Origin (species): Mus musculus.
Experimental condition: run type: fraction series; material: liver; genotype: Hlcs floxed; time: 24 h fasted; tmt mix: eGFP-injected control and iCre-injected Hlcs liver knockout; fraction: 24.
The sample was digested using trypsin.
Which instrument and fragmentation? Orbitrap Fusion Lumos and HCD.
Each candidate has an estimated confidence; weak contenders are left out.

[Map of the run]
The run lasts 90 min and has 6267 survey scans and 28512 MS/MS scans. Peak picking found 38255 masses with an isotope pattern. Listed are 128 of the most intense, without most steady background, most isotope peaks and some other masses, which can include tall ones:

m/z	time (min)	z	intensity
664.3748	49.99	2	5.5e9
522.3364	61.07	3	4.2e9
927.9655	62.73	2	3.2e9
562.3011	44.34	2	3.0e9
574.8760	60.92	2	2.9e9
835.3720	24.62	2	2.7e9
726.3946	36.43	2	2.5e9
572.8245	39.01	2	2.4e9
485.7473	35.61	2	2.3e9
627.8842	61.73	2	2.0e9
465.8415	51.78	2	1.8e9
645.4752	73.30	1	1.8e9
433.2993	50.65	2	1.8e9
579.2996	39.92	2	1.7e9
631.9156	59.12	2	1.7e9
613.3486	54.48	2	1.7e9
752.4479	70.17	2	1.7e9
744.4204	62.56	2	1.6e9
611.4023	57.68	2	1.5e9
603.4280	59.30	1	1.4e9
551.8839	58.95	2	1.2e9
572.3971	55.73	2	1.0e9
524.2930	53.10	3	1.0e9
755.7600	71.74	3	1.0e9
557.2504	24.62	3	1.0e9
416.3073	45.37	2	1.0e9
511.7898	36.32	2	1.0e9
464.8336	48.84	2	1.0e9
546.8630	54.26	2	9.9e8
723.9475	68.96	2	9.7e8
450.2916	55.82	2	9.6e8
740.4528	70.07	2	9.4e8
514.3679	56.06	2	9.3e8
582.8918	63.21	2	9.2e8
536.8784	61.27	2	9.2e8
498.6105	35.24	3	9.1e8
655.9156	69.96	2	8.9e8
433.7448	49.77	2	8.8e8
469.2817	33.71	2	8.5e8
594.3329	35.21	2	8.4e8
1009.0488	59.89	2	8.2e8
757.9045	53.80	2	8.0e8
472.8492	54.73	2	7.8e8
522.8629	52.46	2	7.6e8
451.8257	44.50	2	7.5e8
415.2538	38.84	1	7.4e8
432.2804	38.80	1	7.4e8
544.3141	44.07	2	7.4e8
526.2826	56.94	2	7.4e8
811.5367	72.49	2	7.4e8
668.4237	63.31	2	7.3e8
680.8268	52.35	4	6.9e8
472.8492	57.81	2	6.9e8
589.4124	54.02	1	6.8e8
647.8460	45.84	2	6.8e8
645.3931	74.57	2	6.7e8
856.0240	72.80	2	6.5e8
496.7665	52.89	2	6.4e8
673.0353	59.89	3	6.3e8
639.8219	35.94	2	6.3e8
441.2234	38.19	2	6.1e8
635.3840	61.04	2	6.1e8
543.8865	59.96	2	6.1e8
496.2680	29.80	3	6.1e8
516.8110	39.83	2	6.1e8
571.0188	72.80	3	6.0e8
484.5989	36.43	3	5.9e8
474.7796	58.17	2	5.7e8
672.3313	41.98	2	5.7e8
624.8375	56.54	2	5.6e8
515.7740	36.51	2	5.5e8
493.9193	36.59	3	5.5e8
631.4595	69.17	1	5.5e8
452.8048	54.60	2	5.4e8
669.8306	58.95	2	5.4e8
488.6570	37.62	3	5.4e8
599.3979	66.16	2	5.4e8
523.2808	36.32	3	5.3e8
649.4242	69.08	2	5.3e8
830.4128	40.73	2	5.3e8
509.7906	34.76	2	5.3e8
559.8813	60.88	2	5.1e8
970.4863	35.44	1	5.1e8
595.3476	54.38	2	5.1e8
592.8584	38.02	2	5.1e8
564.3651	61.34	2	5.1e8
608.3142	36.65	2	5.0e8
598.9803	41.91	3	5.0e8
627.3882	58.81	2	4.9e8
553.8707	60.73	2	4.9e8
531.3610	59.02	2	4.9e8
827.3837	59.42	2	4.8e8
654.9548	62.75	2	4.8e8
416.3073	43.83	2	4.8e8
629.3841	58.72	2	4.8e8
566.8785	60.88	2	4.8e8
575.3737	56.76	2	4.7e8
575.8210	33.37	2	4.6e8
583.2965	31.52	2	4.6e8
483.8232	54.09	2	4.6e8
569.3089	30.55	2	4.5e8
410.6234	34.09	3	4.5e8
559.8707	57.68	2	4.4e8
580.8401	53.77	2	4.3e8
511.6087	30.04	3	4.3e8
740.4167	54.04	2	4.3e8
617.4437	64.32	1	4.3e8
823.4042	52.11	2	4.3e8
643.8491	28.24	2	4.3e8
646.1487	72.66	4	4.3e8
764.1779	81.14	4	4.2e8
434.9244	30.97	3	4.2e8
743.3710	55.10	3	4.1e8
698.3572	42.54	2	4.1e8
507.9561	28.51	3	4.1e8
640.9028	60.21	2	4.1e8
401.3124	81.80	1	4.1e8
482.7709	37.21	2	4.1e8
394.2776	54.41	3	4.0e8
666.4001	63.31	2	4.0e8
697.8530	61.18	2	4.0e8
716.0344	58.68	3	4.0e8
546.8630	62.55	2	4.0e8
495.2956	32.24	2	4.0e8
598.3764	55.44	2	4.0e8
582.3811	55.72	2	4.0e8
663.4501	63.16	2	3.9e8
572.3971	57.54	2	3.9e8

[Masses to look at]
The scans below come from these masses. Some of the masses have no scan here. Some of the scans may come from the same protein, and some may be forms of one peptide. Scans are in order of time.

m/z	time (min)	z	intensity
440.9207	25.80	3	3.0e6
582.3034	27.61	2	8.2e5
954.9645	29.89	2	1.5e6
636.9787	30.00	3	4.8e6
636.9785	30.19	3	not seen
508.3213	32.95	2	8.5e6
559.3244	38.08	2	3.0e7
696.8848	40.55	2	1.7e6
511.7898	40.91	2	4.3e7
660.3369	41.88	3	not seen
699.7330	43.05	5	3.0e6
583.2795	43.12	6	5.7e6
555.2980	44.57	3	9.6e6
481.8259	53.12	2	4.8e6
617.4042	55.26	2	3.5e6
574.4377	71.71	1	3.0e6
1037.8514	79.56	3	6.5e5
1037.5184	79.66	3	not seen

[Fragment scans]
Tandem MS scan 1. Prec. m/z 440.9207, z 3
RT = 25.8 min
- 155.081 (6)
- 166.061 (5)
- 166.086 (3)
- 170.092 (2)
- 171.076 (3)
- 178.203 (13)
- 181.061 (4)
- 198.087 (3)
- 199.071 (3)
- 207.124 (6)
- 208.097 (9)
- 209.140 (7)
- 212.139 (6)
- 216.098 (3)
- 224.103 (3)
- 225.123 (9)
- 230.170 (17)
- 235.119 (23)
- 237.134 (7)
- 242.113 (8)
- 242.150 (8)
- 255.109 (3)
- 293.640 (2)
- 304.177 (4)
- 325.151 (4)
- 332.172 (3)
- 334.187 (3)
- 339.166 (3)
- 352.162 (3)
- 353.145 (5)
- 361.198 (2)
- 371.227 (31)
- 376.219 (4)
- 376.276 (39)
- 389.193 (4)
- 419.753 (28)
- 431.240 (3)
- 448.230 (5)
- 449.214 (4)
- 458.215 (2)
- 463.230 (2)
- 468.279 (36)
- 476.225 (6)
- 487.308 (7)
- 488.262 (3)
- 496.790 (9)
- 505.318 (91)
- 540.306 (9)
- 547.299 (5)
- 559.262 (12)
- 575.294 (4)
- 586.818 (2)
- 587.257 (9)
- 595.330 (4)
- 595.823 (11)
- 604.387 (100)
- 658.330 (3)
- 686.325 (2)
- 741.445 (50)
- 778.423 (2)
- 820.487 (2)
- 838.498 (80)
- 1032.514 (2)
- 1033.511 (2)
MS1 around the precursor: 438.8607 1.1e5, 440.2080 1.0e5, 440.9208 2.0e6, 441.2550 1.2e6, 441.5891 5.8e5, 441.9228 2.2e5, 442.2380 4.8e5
Assignment: IQSGPPHVEK[+229.1629] (0.99)
From: 5-oxoprolinase (Oplah, Q8K010)
Explained peaks: 155.081 is int. GP | 198.087 is int. QS-H2O | 207.124 is int. PH-CO | 209.140 is int. HV-CO | 216.098 is int. QS | 224.103 is int. SGP-H2O | 225.123 is b2-NH3 | 230.170 is intact tag | 235.119 is int. PH | 237.134 is int. HV | 242.113 is int. SGP | 242.150 is b2 | 332.172 is int. PPH | 334.187 is int. PHV | 339.166 is int. SGPP | 371.227 is y4++ | 376.276 is y1 | 389.193 is int. GPPH | 419.753 is y5++ | 431.240 is int. PPHV | 463.230 is int. PHVE | 468.279 is y6++ | 487.308 is y2-H2O | 496.790 is y7++ | 505.318 is y2 | 540.306 is y8++ | 595.330 is y9-H2O++ | 595.823 is y9-NH3++ | 604.387 is y3 | 741.445 is y4 | 820.487 is y5-H2O | 838.498 is y5

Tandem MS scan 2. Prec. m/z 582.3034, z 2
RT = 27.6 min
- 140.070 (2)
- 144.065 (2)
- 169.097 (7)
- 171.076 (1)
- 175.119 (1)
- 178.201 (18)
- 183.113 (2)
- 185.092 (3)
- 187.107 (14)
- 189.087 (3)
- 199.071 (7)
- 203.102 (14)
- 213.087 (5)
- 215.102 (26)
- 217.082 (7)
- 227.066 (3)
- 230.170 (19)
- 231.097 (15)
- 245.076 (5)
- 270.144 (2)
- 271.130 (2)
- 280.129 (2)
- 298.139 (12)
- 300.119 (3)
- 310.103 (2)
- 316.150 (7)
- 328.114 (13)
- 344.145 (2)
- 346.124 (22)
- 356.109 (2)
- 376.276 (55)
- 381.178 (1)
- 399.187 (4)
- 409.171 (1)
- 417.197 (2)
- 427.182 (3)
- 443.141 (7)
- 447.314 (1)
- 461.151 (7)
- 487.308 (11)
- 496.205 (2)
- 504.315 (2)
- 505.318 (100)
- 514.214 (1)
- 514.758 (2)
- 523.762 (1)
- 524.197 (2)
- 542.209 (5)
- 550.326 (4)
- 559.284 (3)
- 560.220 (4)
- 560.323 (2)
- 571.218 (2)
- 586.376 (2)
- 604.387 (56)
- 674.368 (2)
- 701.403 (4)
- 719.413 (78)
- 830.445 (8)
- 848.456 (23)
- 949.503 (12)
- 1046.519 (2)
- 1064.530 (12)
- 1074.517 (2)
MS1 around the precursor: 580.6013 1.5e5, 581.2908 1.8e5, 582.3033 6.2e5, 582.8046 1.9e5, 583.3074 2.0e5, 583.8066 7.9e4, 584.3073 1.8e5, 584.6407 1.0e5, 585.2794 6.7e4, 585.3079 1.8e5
Assignment: VDTEDVEK[+229.1629] (0.99)
From: SUMO-activating enzyme subunit 1 (Sae1, Q9R1T2)
Explained peaks: 187.107 is a2 | 189.087 is int. DT-CO | 199.071 is int. DT-H2O | 203.102 is int. TE-CO | 213.087 is int. TE-H2O | 215.102 is b2 | 217.082 is int. DT | 227.066 is int. ED-H2O | 230.170 is intact tag | 231.097 is int. TE | 245.076 is int. ED | 298.139 is b3-H2O | 316.150 is b3 | 328.114 is int. DTE-H2O | 344.145 is int. EDV | 346.124 is int. DTE | 376.276 is y1 | 427.182 is b4-H2O | 461.151 is int. DTED | 487.308 is y2-H2O | 505.318 is y2 | 523.762 is y7-H2O++ | 542.209 is b5-H2O | 560.220 is b5 | 586.376 is y3-H2O | 604.387 is y3 | 701.403 is y4-H2O | 719.413 is y4 | 830.445 is y5-H2O | 848.456 is y5 | 949.503 is y6 | 1046.519 is y7-H2O | 1064.530 is y7

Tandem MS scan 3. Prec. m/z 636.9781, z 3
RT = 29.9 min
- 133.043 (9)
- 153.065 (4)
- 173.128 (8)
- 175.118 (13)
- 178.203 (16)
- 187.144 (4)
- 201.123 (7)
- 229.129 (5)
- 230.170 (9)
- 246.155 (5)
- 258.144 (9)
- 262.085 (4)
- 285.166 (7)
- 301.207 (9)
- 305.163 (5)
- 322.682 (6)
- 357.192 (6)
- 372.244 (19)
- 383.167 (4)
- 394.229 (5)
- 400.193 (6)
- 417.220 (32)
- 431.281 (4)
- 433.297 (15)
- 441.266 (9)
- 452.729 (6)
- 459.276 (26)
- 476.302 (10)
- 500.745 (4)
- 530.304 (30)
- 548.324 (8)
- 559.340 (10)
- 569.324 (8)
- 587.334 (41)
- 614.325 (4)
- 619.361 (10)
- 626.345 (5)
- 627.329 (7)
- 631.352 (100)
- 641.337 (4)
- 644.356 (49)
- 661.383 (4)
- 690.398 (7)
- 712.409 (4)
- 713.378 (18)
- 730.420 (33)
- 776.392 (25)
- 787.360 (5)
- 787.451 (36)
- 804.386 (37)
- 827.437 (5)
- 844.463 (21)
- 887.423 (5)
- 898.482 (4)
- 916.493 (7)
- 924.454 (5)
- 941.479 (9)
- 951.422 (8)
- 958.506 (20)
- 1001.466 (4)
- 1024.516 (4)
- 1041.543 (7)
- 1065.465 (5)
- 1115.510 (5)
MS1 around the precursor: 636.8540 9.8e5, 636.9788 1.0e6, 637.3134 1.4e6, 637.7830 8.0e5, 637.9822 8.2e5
Assignment: [+229.1629]-AASQGC[+57.0215]M[+15.9949]NNVTLGNAR (0.99)
From: 5-oxoprolinase (Oplah, Q8K010)
Explained peaks: 133.043 is Imm-C(cam) | 173.128 is int. VT-CO | 175.118 is y1 | 201.123 is int. VT | 229.129 is y2-NH3 | 230.170 is intact tag | 246.155 is y2 | 262.085 is int. M[+15.9949]N | 301.207 is b1 | 372.244 is b2 | 400.193 is y4-NH3 | 417.220 is y4 | 431.281 is a3 | 441.266 is b3-H2O | 459.276 is b3 | 530.304 is y5 | 559.340 is a4 | 569.324 is b4-H2O | 587.334 is b4 | 614.325 is y6-NH3 | 626.345 is b5-H2O | 627.329 is b5-NH3 | 631.352 is y6 | 644.356 is b5 | 712.409 is y7-H2O | 730.420 is y7 | 776.392 is a6 | 787.360 is b6-NH3 | 804.386 is b6 | 827.437 is y8-NH3 | 844.463 is y8 | 887.423 is b7-CH4SO | 941.479 is y9-NH3 | 951.422 is b7 | 958.506 is y9 | 1001.466 is b8-CH4SO | 1041.543 is y10-CH4SO | 1065.465 is b8 | 1115.510 is b9-CH4SO

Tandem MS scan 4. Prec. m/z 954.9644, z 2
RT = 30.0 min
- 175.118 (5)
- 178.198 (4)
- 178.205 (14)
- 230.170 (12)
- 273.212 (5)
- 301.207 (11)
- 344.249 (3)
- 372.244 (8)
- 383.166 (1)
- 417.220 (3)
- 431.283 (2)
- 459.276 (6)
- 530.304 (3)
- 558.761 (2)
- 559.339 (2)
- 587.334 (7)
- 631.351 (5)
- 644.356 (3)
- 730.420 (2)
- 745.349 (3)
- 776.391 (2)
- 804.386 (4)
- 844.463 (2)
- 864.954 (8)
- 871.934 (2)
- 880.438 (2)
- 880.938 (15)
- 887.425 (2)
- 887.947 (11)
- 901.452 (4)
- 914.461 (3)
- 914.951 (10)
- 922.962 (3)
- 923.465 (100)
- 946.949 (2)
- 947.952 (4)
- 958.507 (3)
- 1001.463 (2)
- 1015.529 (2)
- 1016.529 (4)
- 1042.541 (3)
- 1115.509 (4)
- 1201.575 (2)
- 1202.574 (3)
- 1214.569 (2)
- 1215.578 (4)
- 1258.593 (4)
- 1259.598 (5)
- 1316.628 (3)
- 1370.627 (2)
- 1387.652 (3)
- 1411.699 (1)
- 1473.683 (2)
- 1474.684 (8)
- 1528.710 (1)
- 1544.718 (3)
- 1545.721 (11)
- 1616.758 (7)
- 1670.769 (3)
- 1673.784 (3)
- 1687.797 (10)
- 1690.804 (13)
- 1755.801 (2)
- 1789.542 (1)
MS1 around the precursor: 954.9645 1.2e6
Same neutral mass as scan 3, at another charge and at about the same time. Recurring here: scan 3's b6, y1, y4, y5, y6, y7, y8 and y9.
Assignment: [+229.1629]-AASQGC[+57.0215]M[+15.9949]NNVTLGNAR (0.99)
From: 5-oxoprolinase (Oplah, Q8K010)
Explained peaks: 175.118 is y1 | 230.170 is intact tag | 273.212 is a1 | 301.207 is b1 | 344.249 is a2 | 372.244 is b2 | 417.220 is y4 | 431.283 is a3 | 459.276 is b3 | 530.304 is y5 | 559.339 is a4 | 587.334 is b4 | 631.351 is y6 | 644.356 is b5 | 730.420 is y7 | 776.391 is a6 | 804.386 is b6 | 844.463 is y8 | 887.425 is b7-CH4SO | 922.962 is parent-CH4SO++ | 958.507 is y9 | 1001.463 is b8-CH4SO | 1115.509 is b9-CH4SO | 1201.575 is y11-CH4SO | 1214.569 is b10-CH4SO | 1258.593 is y12-CH4SO | 1259.598 is y12-CH4SO 13C | 1473.683 is y14-CH4SO | 1474.684 is b12-H2O | 1544.718 is y15-CH4SO

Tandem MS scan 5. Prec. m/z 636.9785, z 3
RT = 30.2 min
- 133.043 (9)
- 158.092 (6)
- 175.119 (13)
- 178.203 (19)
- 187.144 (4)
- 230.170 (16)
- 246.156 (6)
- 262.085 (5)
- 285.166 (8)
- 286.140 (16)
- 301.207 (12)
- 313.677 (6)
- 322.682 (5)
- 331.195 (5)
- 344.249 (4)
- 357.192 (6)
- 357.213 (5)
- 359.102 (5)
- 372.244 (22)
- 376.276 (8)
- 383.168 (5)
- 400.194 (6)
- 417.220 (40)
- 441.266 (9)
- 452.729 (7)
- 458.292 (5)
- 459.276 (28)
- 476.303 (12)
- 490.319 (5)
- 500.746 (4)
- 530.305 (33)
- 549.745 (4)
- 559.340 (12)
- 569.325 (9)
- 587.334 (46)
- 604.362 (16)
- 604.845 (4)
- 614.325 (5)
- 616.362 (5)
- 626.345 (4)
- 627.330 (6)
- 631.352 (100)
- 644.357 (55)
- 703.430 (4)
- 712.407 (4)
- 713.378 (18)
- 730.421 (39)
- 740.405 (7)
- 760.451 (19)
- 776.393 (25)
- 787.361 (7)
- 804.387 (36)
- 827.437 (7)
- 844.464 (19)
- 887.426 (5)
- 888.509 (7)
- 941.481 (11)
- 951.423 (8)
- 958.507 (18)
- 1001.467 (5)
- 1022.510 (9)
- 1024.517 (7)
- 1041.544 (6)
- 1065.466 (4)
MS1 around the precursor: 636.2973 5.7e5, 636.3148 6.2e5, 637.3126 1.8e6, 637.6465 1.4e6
Same neutral mass as scan 4, at another charge and at about the same time. Shared peaks include scan 4's b6, y1, y4, y5, y6, y7, y8 and y9.
Assignment: [+229.1629]-AASQGC[+57.0215]M[+15.9949]NNVTLGNAR (0.99)
From: 5-oxoprolinase (Oplah, Q8K010)
Explained peaks: 133.043 is Imm-C(cam) | 158.092 is y1-NH3 | 175.119 is y1 | 230.170 is intact tag | 246.156 is y2 | 262.085 is int. M[+15.9949]N | 301.207 is b1 | 344.249 is a2 | 372.244 is b2 | 400.194 is y4-NH3 | 417.220 is y4 | 441.266 is b3-H2O | 459.276 is b3 | 530.305 is y5 | 559.340 is a4 | 569.325 is b4-H2O | 587.334 is b4 | 614.325 is y6-NH3 | 616.362 is a5 | 626.345 is b5-H2O | 627.330 is b5-NH3 | 631.352 is y6 | 644.357 is b5 | 712.407 is y7-H2O | 730.421 is y7 | 776.393 is a6 | 787.361 is b6-NH3 | 804.387 is b6 | 827.437 is y8-NH3 | 844.464 is y8 | 887.426 is b7-CH4SO | 941.481 is y9-NH3 | 951.423 is b7 | 958.507 is y9 | 1001.467 is b8-CH4SO | 1041.544 is y10-CH4SO | 1065.466 is b8

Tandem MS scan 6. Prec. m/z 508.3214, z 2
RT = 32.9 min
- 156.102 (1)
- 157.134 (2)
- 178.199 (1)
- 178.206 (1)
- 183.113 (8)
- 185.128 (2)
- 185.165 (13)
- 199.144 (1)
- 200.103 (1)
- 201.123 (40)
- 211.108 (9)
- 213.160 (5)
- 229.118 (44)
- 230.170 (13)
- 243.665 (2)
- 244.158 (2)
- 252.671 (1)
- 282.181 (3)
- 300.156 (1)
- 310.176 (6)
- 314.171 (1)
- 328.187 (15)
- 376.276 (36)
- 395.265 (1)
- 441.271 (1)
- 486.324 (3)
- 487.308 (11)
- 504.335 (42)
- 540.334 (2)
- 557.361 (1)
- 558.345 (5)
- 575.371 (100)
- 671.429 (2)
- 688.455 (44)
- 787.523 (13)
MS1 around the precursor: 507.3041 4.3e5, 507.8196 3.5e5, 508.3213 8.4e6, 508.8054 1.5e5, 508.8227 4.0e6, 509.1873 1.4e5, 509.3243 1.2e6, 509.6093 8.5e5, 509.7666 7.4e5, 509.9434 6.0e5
Assignment: EVVIAQK[+229.1629] (0.99)
From: Protein transport protein Sec31A (Sec31a, Q3UPL0)
Explained peaks: 157.134 is int. IA-CO | 185.128 is int. IA | 185.165 is int. VI-CO | 199.144 is int. VV | 200.103 is int. AQ | 201.123 is a2 | 211.108 is b2-H2O | 213.160 is int. VI | 229.118 is b2 | 230.170 is intact tag | 310.176 is b3-H2O | 328.187 is b3 | 376.276 is y1 | 441.271 is b4 | 486.324 is y2-H2O | 487.308 is y2-NH3 | 504.335 is y2 | 557.361 is y3-H2O | 558.345 is y3-NH3 | 575.371 is y3 | 671.429 is y4-NH3 | 688.455 is y4 | 787.523 is y5

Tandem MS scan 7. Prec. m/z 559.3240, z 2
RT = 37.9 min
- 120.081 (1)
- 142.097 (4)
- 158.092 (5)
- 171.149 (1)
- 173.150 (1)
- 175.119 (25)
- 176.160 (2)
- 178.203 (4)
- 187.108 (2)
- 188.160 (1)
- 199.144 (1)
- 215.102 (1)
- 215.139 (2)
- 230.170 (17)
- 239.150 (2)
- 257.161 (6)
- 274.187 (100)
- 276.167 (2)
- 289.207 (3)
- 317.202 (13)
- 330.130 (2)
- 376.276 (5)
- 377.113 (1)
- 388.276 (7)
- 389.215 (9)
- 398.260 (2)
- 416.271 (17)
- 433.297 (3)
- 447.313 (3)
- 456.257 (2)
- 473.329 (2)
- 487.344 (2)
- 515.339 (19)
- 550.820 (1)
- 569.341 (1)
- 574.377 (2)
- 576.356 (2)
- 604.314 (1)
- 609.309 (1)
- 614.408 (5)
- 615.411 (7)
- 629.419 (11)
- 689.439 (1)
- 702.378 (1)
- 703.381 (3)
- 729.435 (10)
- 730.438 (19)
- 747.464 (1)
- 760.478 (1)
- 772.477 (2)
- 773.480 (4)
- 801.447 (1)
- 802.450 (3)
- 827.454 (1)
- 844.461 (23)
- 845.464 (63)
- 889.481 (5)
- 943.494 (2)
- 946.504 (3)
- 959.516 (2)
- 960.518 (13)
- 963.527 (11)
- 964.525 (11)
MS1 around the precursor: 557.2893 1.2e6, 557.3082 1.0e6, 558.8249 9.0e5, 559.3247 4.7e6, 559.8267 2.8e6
Assignment: [+229.1629]-SVVVDDVR (0.99)
From: 5-oxoprolinase (Oplah, Q8K010)
Explained peaks: 158.092 is y1-NH3 | 171.149 is int. VV-CO | 175.119 is y1 | 187.108 is int. VD-CO | 199.144 is int. VV | 215.102 is int. VD | 230.170 is intact tag | 257.161 is y2-NH3 | 274.187 is y2 | 289.207 is a1 | 317.202 is b1 | 330.130 is int. VDD | 388.276 is a2 | 389.215 is y3 | 398.260 is b2-H2O | 416.271 is b2 | 487.344 is a3 | 515.339 is b3 | 614.408 is b4 | 702.378 is y6 | 729.435 is b5 | 801.447 is y7 | 844.461 is b6

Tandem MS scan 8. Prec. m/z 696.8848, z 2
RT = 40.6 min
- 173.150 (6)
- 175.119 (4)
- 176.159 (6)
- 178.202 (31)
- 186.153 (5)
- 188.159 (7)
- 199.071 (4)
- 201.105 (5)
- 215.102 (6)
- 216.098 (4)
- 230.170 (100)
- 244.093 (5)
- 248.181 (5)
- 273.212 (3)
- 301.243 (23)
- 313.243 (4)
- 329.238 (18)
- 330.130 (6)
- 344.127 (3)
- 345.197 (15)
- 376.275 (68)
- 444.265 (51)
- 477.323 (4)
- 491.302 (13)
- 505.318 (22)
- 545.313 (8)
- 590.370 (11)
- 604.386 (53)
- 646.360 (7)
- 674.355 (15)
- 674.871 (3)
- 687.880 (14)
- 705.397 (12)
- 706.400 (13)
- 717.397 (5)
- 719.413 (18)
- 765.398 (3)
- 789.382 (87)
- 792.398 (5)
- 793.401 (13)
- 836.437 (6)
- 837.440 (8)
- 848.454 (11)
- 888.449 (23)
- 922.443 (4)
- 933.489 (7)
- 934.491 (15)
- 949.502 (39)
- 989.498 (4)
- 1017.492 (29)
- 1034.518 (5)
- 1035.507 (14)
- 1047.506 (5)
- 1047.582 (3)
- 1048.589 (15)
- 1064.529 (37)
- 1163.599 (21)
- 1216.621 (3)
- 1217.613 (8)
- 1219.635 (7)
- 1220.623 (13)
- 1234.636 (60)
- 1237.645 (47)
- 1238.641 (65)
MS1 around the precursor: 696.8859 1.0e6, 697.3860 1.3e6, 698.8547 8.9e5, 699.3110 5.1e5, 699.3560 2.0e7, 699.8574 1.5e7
Compared with scan 2, this peptide measures about 229.16 Da heavier. The peaks in common include scan 2's y1, y2, y3, y4, y5, y6 and y7. Shifted by that mass: that scan's b2 to 444.265, b3 to 545.313, b5 to 789.382.
Assignment: [+229.1629]-VDTEDVEK[+229.1629] (0.99)
From: SUMO-activating enzyme subunit 1 (Sae1, Q9R1T2)
Explained peaks: 215.102 is int. DV | 230.170 is intact tag | 301.243 is a1 | 329.238 is b1 | 376.275 is y1 | 444.265 is b2 | 505.318 is y2 | 545.313 is b3 | 604.386 is y3 | 646.360 is a4 | 674.355 is b4 | 687.880 is parent-H2O++ | 719.413 is y4 | 789.382 is b5 | 848.454 is y5 | 888.449 is b6 | 949.502 is y6 | 989.498 is a7 | 1017.492 is b7 | 1047.506 is y7-NH3 | 1064.529 is y7

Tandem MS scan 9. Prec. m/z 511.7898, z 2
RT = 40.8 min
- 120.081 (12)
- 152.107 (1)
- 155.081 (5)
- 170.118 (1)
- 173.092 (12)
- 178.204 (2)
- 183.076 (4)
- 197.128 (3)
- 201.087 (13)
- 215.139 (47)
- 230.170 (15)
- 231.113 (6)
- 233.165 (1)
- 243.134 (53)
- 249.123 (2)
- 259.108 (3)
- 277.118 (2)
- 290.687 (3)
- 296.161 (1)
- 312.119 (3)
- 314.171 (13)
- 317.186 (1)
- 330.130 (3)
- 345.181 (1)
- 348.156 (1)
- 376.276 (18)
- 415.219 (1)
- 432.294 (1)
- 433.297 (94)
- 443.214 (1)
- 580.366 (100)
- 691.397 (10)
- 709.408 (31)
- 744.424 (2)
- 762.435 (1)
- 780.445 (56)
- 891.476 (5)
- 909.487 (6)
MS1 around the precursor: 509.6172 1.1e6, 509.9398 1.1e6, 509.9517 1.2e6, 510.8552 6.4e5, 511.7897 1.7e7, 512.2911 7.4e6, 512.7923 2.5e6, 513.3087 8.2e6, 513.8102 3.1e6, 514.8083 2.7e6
Assignment: LEAEFGK[+229.1629] (0.99)
From: Selenocysteine lyase (Scly, Q9JLI6)
Explained peaks: 120.081 is Imm-F | 173.092 is int. EA-CO | 183.076 is int. EA-H2O | 201.087 is int. EA | 215.139 is a2 | 230.170 is intact tag | 243.134 is b2 | 249.123 is int. EF-CO | 259.108 is int. EF-H2O | 277.118 is int. EF | 296.161 is b3-H2O | 312.119 is int. EAE-H2O | 314.171 is b3 | 330.130 is int. EAE | 348.156 is int. AEF | 376.276 is y1 | 415.219 is a4 | 433.297 is y2 | 443.214 is b4 | 580.366 is y3 | 691.397 is y4-H2O | 709.408 is y4 | 762.435 is y5-H2O | 780.445 is y5 | 891.476 is y6-H2O | 909.487 is y6

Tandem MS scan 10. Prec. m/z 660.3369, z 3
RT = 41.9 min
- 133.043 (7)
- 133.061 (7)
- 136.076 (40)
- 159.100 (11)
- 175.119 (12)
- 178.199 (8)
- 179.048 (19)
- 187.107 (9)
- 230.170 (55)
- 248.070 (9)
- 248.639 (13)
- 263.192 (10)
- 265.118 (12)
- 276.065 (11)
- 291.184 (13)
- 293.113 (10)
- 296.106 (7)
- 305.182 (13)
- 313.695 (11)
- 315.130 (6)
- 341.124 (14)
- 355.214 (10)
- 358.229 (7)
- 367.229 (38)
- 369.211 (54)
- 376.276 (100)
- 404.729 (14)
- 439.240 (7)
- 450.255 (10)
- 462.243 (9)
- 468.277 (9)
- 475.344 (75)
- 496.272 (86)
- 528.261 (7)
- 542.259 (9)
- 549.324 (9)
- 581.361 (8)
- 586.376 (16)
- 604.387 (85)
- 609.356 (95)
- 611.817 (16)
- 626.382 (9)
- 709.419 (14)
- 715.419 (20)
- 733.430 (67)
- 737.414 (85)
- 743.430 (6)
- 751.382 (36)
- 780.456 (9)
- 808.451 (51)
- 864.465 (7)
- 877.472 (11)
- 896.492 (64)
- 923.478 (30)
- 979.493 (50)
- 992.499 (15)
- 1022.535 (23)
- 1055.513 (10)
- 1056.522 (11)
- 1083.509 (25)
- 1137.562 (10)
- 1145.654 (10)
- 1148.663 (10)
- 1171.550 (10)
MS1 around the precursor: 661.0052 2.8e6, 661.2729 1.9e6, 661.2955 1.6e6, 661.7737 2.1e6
Assignment: [+229.1629]-HELQAN[+0.9840]C[+57.0215]YEEVK[+229.1629] (0.99)
From: Cofilin-1 (Cfl1, P18760)
Explained peaks: 133.043 is Imm-C(cam) | 136.076 is Imm-Y | 230.170 is intact tag | 248.070 is int. N[+0.9840]C[+57.0215]-CO | 248.639 is b2++ | 265.118 is int. YE-CO | 276.065 is int. N[+0.9840]C[+57.0215] | 293.113 is int. YE | 305.182 is b3++ | 315.130 is int. QAN[+0.9840] | 367.229 is b1 | 369.211 is b4++ | 376.276 is y1 | 404.729 is b5++ | 462.243 is b6++ | 468.277 is a2 | 475.344 is y2 | 496.272 is b2 | 542.259 is b7++ | 581.361 is a3 | 586.376 is y3-H2O | 604.387 is y3 | 609.356 is b3 | 709.419 is a4 | 715.419 is y4-H2O | 733.430 is y4 | 737.414 is b4 | 780.456 is a5 | 808.451 is b5 | 896.492 is y5 | 923.478 is b6 | 1055.513 is a7 | 1056.522 is y6 | 1083.509 is b7 | 1171.550 is y7

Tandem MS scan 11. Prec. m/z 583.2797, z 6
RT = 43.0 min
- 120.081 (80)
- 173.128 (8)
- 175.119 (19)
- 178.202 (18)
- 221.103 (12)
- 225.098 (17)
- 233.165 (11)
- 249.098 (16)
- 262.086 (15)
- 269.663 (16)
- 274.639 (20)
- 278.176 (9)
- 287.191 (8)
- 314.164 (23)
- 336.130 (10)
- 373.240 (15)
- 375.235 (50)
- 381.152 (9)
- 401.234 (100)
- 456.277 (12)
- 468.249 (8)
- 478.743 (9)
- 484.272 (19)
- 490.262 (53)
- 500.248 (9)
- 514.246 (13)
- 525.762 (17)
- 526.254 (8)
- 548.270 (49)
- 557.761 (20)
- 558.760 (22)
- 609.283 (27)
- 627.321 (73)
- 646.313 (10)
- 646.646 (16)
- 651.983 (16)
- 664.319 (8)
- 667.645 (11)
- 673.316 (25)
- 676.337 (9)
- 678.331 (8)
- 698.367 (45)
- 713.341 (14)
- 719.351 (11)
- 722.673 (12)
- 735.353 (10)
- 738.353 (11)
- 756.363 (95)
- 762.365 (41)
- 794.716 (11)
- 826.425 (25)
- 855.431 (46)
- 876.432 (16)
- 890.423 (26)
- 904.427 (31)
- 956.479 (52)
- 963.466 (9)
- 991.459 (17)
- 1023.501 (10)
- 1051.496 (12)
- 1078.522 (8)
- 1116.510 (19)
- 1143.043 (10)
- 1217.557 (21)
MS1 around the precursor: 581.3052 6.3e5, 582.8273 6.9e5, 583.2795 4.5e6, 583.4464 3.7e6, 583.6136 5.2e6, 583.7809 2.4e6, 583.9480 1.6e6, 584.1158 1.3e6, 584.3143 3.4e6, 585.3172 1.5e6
Assignment: [+229.1629]-GNM[+15.9949]VDQHSPEEGTRPHFITC[+57.0215]TVEHDSIR (0.99)
From: Selenocysteine lyase (Scly, Q9JLI6)
Explained peaks: 120.081 is Imm-F | 175.119 is y1 | 225.098 is int. HS | 262.086 is int. NM[+15.9949] | 287.191 is b1 | 314.164 is y5++ | 373.240 is a2 | 375.235 is y3 | 381.152 is int. DQH | 401.234 is b2 | 478.743 is y8++ | 484.272 is b3-CH4SO | 490.262 is y4 | 514.246 is b7++ | 548.270 is b3 | 557.761 is b8++ | 558.760 is y9++ | 609.283 is y10++ | 627.321 is y5 | 673.316 is b16+++ | 698.367 is b5-CH4SO | 738.353 is y6-H2O | 756.363 is y6 | 762.365 is b5 | 826.425 is b6-CH4SO | 855.431 is y7 | 890.423 is b6 | 956.479 is y8 | 1116.510 is y9 | 1217.557 is y10

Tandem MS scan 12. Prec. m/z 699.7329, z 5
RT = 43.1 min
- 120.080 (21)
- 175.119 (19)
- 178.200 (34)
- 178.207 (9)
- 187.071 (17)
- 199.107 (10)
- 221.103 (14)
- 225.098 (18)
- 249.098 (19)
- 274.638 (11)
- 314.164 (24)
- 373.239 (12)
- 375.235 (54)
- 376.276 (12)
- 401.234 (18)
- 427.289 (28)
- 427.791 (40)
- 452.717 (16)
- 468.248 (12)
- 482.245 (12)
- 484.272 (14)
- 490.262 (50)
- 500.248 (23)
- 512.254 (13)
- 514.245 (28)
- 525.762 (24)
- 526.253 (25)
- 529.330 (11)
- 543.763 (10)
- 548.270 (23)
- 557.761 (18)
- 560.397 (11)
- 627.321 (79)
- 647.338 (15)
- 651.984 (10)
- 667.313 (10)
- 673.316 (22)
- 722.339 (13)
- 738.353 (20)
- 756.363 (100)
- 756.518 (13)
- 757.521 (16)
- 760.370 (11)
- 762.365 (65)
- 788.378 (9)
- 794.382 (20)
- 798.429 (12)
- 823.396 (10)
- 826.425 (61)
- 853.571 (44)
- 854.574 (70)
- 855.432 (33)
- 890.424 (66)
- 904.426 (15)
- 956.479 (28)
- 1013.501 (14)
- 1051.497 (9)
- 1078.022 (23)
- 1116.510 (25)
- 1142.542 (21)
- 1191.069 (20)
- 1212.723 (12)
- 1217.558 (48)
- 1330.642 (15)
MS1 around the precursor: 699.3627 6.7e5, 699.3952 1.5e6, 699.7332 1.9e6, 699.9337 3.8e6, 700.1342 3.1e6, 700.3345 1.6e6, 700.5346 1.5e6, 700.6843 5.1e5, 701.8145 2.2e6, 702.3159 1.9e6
Same neutral mass as scan 11, at another charge and at about the same time. Recurring here: that scan's y4, y5, y5++, y6, y7, y8, y9 and y10.
Assignment: [+229.1629]-GNM[+15.9949]VDQHSPEEGTRPHFITC[+57.0215]TVEHDSIR (0.99)
From: Selenocysteine lyase (Scly, Q9JLI6)
Explained peaks: 120.080 is Imm-F | 175.119 is y1 | 187.071 is int. EG | 225.098 is int. HS | 314.164 is y5++ | 373.239 is a2 | 375.235 is y3 | 401.234 is b2 | 484.272 is b3-CH4SO | 490.262 is y4 | 514.245 is b7++ | 548.270 is b3 | 557.761 is b8++ | 627.321 is y5 | 647.338 is b4 | 673.316 is b16+++ | 722.339 is b17+++ | 738.353 is y6-H2O | 756.363 is y6 | 762.365 is b5 | 794.382 is y20+++ | 823.396 is y21+++ | 826.425 is b6-CH4SO | 855.432 is y7 | 890.424 is b6 | 956.479 is y8 | 1013.501 is y17++ | 1078.022 is y18++ | 1116.510 is y9 | 1142.542 is y19++ | 1191.069 is y20++ | 1217.558 is y10 | 1330.642 is y11

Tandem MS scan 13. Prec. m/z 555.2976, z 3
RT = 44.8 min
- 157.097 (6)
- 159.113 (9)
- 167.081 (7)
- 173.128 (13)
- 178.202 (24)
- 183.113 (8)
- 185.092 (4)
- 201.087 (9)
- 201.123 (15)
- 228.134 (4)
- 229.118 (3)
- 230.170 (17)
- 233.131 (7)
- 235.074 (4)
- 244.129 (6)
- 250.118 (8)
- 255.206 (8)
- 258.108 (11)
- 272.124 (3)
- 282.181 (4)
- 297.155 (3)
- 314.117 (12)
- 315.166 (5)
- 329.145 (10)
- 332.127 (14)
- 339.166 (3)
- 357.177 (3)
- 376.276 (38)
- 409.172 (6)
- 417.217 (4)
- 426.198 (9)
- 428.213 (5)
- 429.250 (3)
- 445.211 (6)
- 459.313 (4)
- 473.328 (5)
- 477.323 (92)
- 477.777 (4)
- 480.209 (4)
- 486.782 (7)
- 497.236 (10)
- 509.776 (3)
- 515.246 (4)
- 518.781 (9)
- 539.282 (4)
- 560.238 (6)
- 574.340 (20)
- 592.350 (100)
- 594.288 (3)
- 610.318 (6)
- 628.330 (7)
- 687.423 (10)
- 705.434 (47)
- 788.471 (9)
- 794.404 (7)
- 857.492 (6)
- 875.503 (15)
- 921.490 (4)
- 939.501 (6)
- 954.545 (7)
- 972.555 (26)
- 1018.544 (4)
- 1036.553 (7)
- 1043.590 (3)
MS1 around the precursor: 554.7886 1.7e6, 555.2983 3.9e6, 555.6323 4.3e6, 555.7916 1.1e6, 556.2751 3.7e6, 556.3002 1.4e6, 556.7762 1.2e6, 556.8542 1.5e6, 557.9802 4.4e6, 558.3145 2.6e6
Assignment: ISVGAEAPSM[+15.9949]IDTK[+229.1629] (0.99)
From: 5-oxoprolinase (Oplah, Q8K010)
Explained peaks: 157.097 is int. VG | 167.081 is int. PS-H2O | 173.128 is a2 | 183.113 is b2-H2O | 185.092 is int. PS | 201.087 is int. AE | 201.123 is b2 | 228.134 is int. VGA | 229.118 is int. ID | 230.170 is intact tag | 235.074 is int. SM[+15.9949] | 244.129 is int. SVG | 258.108 is int. GAE | 272.124 is int. AEA | 282.181 is b3-H2O | 314.117 is int. PSM[+15.9949]-H2O | 315.166 is int. SVGA | 329.145 is int. GAEA | 332.127 is int. PSM[+15.9949] | 357.177 is int. VGAE | 376.276 is y1 | 445.211 is int. PSM[+15.9949]I | 459.313 is y2-H2O | 477.323 is y2 | 486.782 is y7-CH4SO++ | 509.776 is y7-H2O++ | 518.781 is y7++ | 539.282 is b6-H2O | 560.238 is int. PSM[+15.9949]ID | 574.340 is y3-H2O | 592.350 is y3 | 610.318 is b7-H2O | 628.330 is b7 | 687.423 is y4-H2O | 705.434 is y4 | 788.471 is y5-CH4SO | 794.404 is b9-H2O | 875.503 is y6-CH4SO | 921.490 is y6-H2O | 939.501 is y6 | 972.555 is y7-CH4SO | 1018.544 is y7-H2O | 1036.553 is y7 | 1043.590 is y8-CH4SO

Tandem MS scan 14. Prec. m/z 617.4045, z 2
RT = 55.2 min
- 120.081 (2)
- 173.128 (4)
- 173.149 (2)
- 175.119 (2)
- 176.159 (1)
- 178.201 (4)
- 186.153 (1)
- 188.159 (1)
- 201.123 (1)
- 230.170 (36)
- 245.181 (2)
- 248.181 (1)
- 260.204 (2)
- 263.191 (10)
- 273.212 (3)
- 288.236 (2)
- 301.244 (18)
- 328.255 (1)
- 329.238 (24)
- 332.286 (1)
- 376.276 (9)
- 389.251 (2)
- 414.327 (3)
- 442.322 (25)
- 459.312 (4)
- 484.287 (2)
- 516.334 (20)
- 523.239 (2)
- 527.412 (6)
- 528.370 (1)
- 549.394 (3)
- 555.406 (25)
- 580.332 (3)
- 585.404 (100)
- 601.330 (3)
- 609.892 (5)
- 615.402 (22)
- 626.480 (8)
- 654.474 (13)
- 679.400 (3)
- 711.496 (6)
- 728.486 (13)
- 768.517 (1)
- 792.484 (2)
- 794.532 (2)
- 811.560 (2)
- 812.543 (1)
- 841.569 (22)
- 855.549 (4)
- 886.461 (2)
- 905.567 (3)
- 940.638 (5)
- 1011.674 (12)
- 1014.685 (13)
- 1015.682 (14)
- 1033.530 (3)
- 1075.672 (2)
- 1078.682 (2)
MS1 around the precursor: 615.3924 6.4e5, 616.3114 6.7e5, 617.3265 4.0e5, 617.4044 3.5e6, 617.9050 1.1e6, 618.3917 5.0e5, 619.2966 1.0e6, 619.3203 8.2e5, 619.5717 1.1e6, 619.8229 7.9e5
Assignment: [+229.1629]-VLIVGM[+15.9949]K[+229.1629] (0.99)
From: SUMO-activating enzyme subunit 1 (Sae1, Q9R1T2)
Explained peaks: 230.170 is intact tag | 301.244 is a1 | 329.238 is b1 | 376.276 is y1 | 414.327 is a2 | 442.322 is b2 | 459.312 is y2-CH4SO | 516.334 is y3-CH4SO | 527.412 is a3 | 555.406 is b3 | 580.332 is y3 | 585.404 is parent-CH4SO++ | 615.402 is y4-CH4SO | 626.480 is a4 | 654.474 is b4 | 679.400 is y4 | 711.496 is b5 | 728.486 is y5-CH4SO | 792.484 is y5 | 794.532 is b6-CH4SO | 841.569 is y6-CH4SO | 905.567 is y6

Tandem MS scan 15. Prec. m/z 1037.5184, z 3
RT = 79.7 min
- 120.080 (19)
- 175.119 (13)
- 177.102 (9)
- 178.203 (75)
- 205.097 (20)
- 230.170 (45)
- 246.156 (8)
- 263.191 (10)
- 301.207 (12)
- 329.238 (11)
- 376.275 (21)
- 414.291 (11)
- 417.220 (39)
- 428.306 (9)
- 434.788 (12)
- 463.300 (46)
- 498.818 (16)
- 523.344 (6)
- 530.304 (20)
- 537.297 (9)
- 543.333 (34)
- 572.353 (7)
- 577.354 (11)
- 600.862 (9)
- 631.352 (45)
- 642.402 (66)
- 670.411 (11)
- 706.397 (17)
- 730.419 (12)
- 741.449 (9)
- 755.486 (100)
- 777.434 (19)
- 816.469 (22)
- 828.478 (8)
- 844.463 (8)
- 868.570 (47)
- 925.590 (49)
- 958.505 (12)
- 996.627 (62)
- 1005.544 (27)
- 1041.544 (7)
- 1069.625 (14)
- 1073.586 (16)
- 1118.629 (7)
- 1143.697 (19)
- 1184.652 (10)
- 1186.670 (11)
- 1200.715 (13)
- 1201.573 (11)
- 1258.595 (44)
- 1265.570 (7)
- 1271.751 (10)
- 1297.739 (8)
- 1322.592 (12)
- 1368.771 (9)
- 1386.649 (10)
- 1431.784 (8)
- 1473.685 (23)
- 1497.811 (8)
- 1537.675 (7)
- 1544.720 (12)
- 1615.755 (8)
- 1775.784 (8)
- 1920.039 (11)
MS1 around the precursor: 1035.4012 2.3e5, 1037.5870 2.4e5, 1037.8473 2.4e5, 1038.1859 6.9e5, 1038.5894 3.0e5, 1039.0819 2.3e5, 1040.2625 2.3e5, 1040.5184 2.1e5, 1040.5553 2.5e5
Relative to scan 4, this peptide measures about 1201.62 Da heavier. The peaks in common include that scan's y1, y4, y5, y6, y7, y8 and y9.
Assignment: [+229.1629]-VVDVILGAFGAC[+57.0215]AASQGC[+57.0215]M[+15.9949]NNVTLGNAR (0.99)
From: 5-oxoprolinase (Oplah, Q8K010)
Explained peaks: 120.080 is Imm-F | 175.119 is y1 | 177.102 is int. FG-CO | 205.097 is int. FG | 230.170 is intact tag | 246.156 is y2 | 329.238 is b1 | 417.220 is y4 | 428.306 is b2 | 530.304 is y5 | 543.333 is b3 | 631.352 is y6 | 642.402 is b4 | 730.419 is y7 | 755.486 is b5 | 844.463 is y8 | 868.570 is b6 | 925.590 is b7 | 958.505 is y9 | 996.627 is b8 | 1041.544 is y10-CH4SO | 1143.697 is b9 | 1200.715 is b10 | 1201.573 is y11-CH4SO | 1258.595 is y12-CH4SO | 1265.570 is y11 | 1271.751 is b11 | 1322.592 is y12 | 1386.649 is y13-CH4SO | 1431.784 is b12 | 1473.685 is y14-CH4SO | 1537.675 is y14 | 1544.720 is y15-CH4SO | 1615.755 is y16-CH4SO | 1775.784 is y17-CH4SO

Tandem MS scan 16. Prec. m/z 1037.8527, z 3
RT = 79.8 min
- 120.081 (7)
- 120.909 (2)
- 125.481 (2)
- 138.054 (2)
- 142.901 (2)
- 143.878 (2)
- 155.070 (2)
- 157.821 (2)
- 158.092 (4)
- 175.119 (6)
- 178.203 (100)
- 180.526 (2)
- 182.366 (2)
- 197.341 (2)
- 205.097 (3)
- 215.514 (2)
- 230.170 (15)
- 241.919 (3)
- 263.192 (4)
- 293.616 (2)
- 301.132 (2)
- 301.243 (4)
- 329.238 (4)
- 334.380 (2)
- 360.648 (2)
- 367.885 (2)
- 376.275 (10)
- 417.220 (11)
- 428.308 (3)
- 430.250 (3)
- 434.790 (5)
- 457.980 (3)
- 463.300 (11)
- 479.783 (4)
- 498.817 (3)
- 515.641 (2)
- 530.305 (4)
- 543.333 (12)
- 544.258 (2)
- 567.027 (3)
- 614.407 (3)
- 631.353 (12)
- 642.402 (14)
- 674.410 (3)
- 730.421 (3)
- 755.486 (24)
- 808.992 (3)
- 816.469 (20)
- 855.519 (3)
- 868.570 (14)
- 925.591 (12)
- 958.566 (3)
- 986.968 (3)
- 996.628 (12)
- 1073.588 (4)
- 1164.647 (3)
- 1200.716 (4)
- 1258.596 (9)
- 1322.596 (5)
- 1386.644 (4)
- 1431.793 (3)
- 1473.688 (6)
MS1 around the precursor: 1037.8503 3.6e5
Assignment: [+229.1629]-VVDVILGAFGAC[+57.0215]AASQGC[+57.0215]M[+15.9949]NNVTLGNAR as its M+1 isotope (0.99)
From: 5-oxoprolinase (Oplah, Q8K010)
Explained peaks: 120.081 is Imm-F | 158.092 is y1-NH3 | 175.119 is y1 | 230.170 is intact tag | 301.243 is a1 | 329.238 is b1 | 417.220 is y4 | 428.308 is b2 | 530.305 is y5 | 543.333 is b3 | 614.407 is a4 | 631.353 is y6 | 642.402 is b4 | 730.421 is y7 | 755.486 is b5 | 868.570 is b6 | 925.591 is b7 | 996.628 is b8 | 1200.716 is b10 | 1258.596 is y12-CH4SO | 1322.596 is y12 | 1431.793 is b12 | 1473.688 is y14-CH4SO

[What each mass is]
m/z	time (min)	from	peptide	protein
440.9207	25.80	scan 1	IQSGPPHVEK[+229.1629]	Oplah
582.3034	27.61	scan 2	VDTEDVEK[+229.1629]	Sae1
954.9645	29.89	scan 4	[+229.1629]-AASQGC[+57.0215]M[+15.9949]NNVTLGNAR	Oplah
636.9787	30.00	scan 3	[+229.1629]-AASQGC[+57.0215]M[+15.9949]NNVTLGNAR	Oplah
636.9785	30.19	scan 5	[+229.1629]-AASQGC[+57.0215]M[+15.9949]NNVTLGNAR	Oplah
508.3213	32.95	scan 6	EVVIAQK[+229.1629]	Sec31a
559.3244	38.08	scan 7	[+229.1629]-SVVVDDVR	Oplah
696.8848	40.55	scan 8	[+229.1629]-VDTEDVEK[+229.1629]	Sae1
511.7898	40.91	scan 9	LEAEFGK[+229.1629]	Scly
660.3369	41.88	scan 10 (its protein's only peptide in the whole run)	[+229.1629]-HELQAN[+0.9840]C[+57.0215]YEEVK[+229.1629]	Cfl1 (rests on one peptide)
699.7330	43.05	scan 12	[+229.1629]-GNM[+15.9949]VDQHSPEEGTRPHFITC[+57.0215]TVEHDSIR	Scly
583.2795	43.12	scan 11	[+229.1629]-GNM[+15.9949]VDQHSPEEGTRPHFITC[+57.0215]TVEHDSIR	Scly
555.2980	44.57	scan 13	ISVGAEAPSM[+15.9949]IDTK[+229.1629]	Oplah
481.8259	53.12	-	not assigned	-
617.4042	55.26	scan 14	[+229.1629]-VLIVGM[+15.9949]K[+229.1629]	Sae1
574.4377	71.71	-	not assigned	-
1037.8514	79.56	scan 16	[+229.1629]-VVDVILGAFGAC[+57.0215]AASQGC[+57.0215]M[+15.9949]NNVTLGNAR as its M+1 isotope	Oplah
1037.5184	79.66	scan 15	[+229.1629]-VVDVILGAFGAC[+57.0215]AASQGC[+57.0215]M[+15.9949]NNVTLGNAR	Oplah

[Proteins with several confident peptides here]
- Scans 1, 3, 4, 5, 7, 13, 15 and 16: 5 peptides of 5-oxoprolinase (Oplah, Q8K010). These scans cover residues 628-635, 652-661, 719-732 and 1086-1113 of its 1288 residues.
- Scans 2, 8 and 14: 2 peptides of SUMO-activating enzyme subunit 1 (Sae1, Q9R1T2). These scans cover residues 43-49 and 114-121 of its 350 residues.
- Scans 9, 11 and 12: 2 peptides of Selenocysteine lyase (Scly, Q9JLI6). These scans cover residues 110-137 and 322-328 of its 432 residues.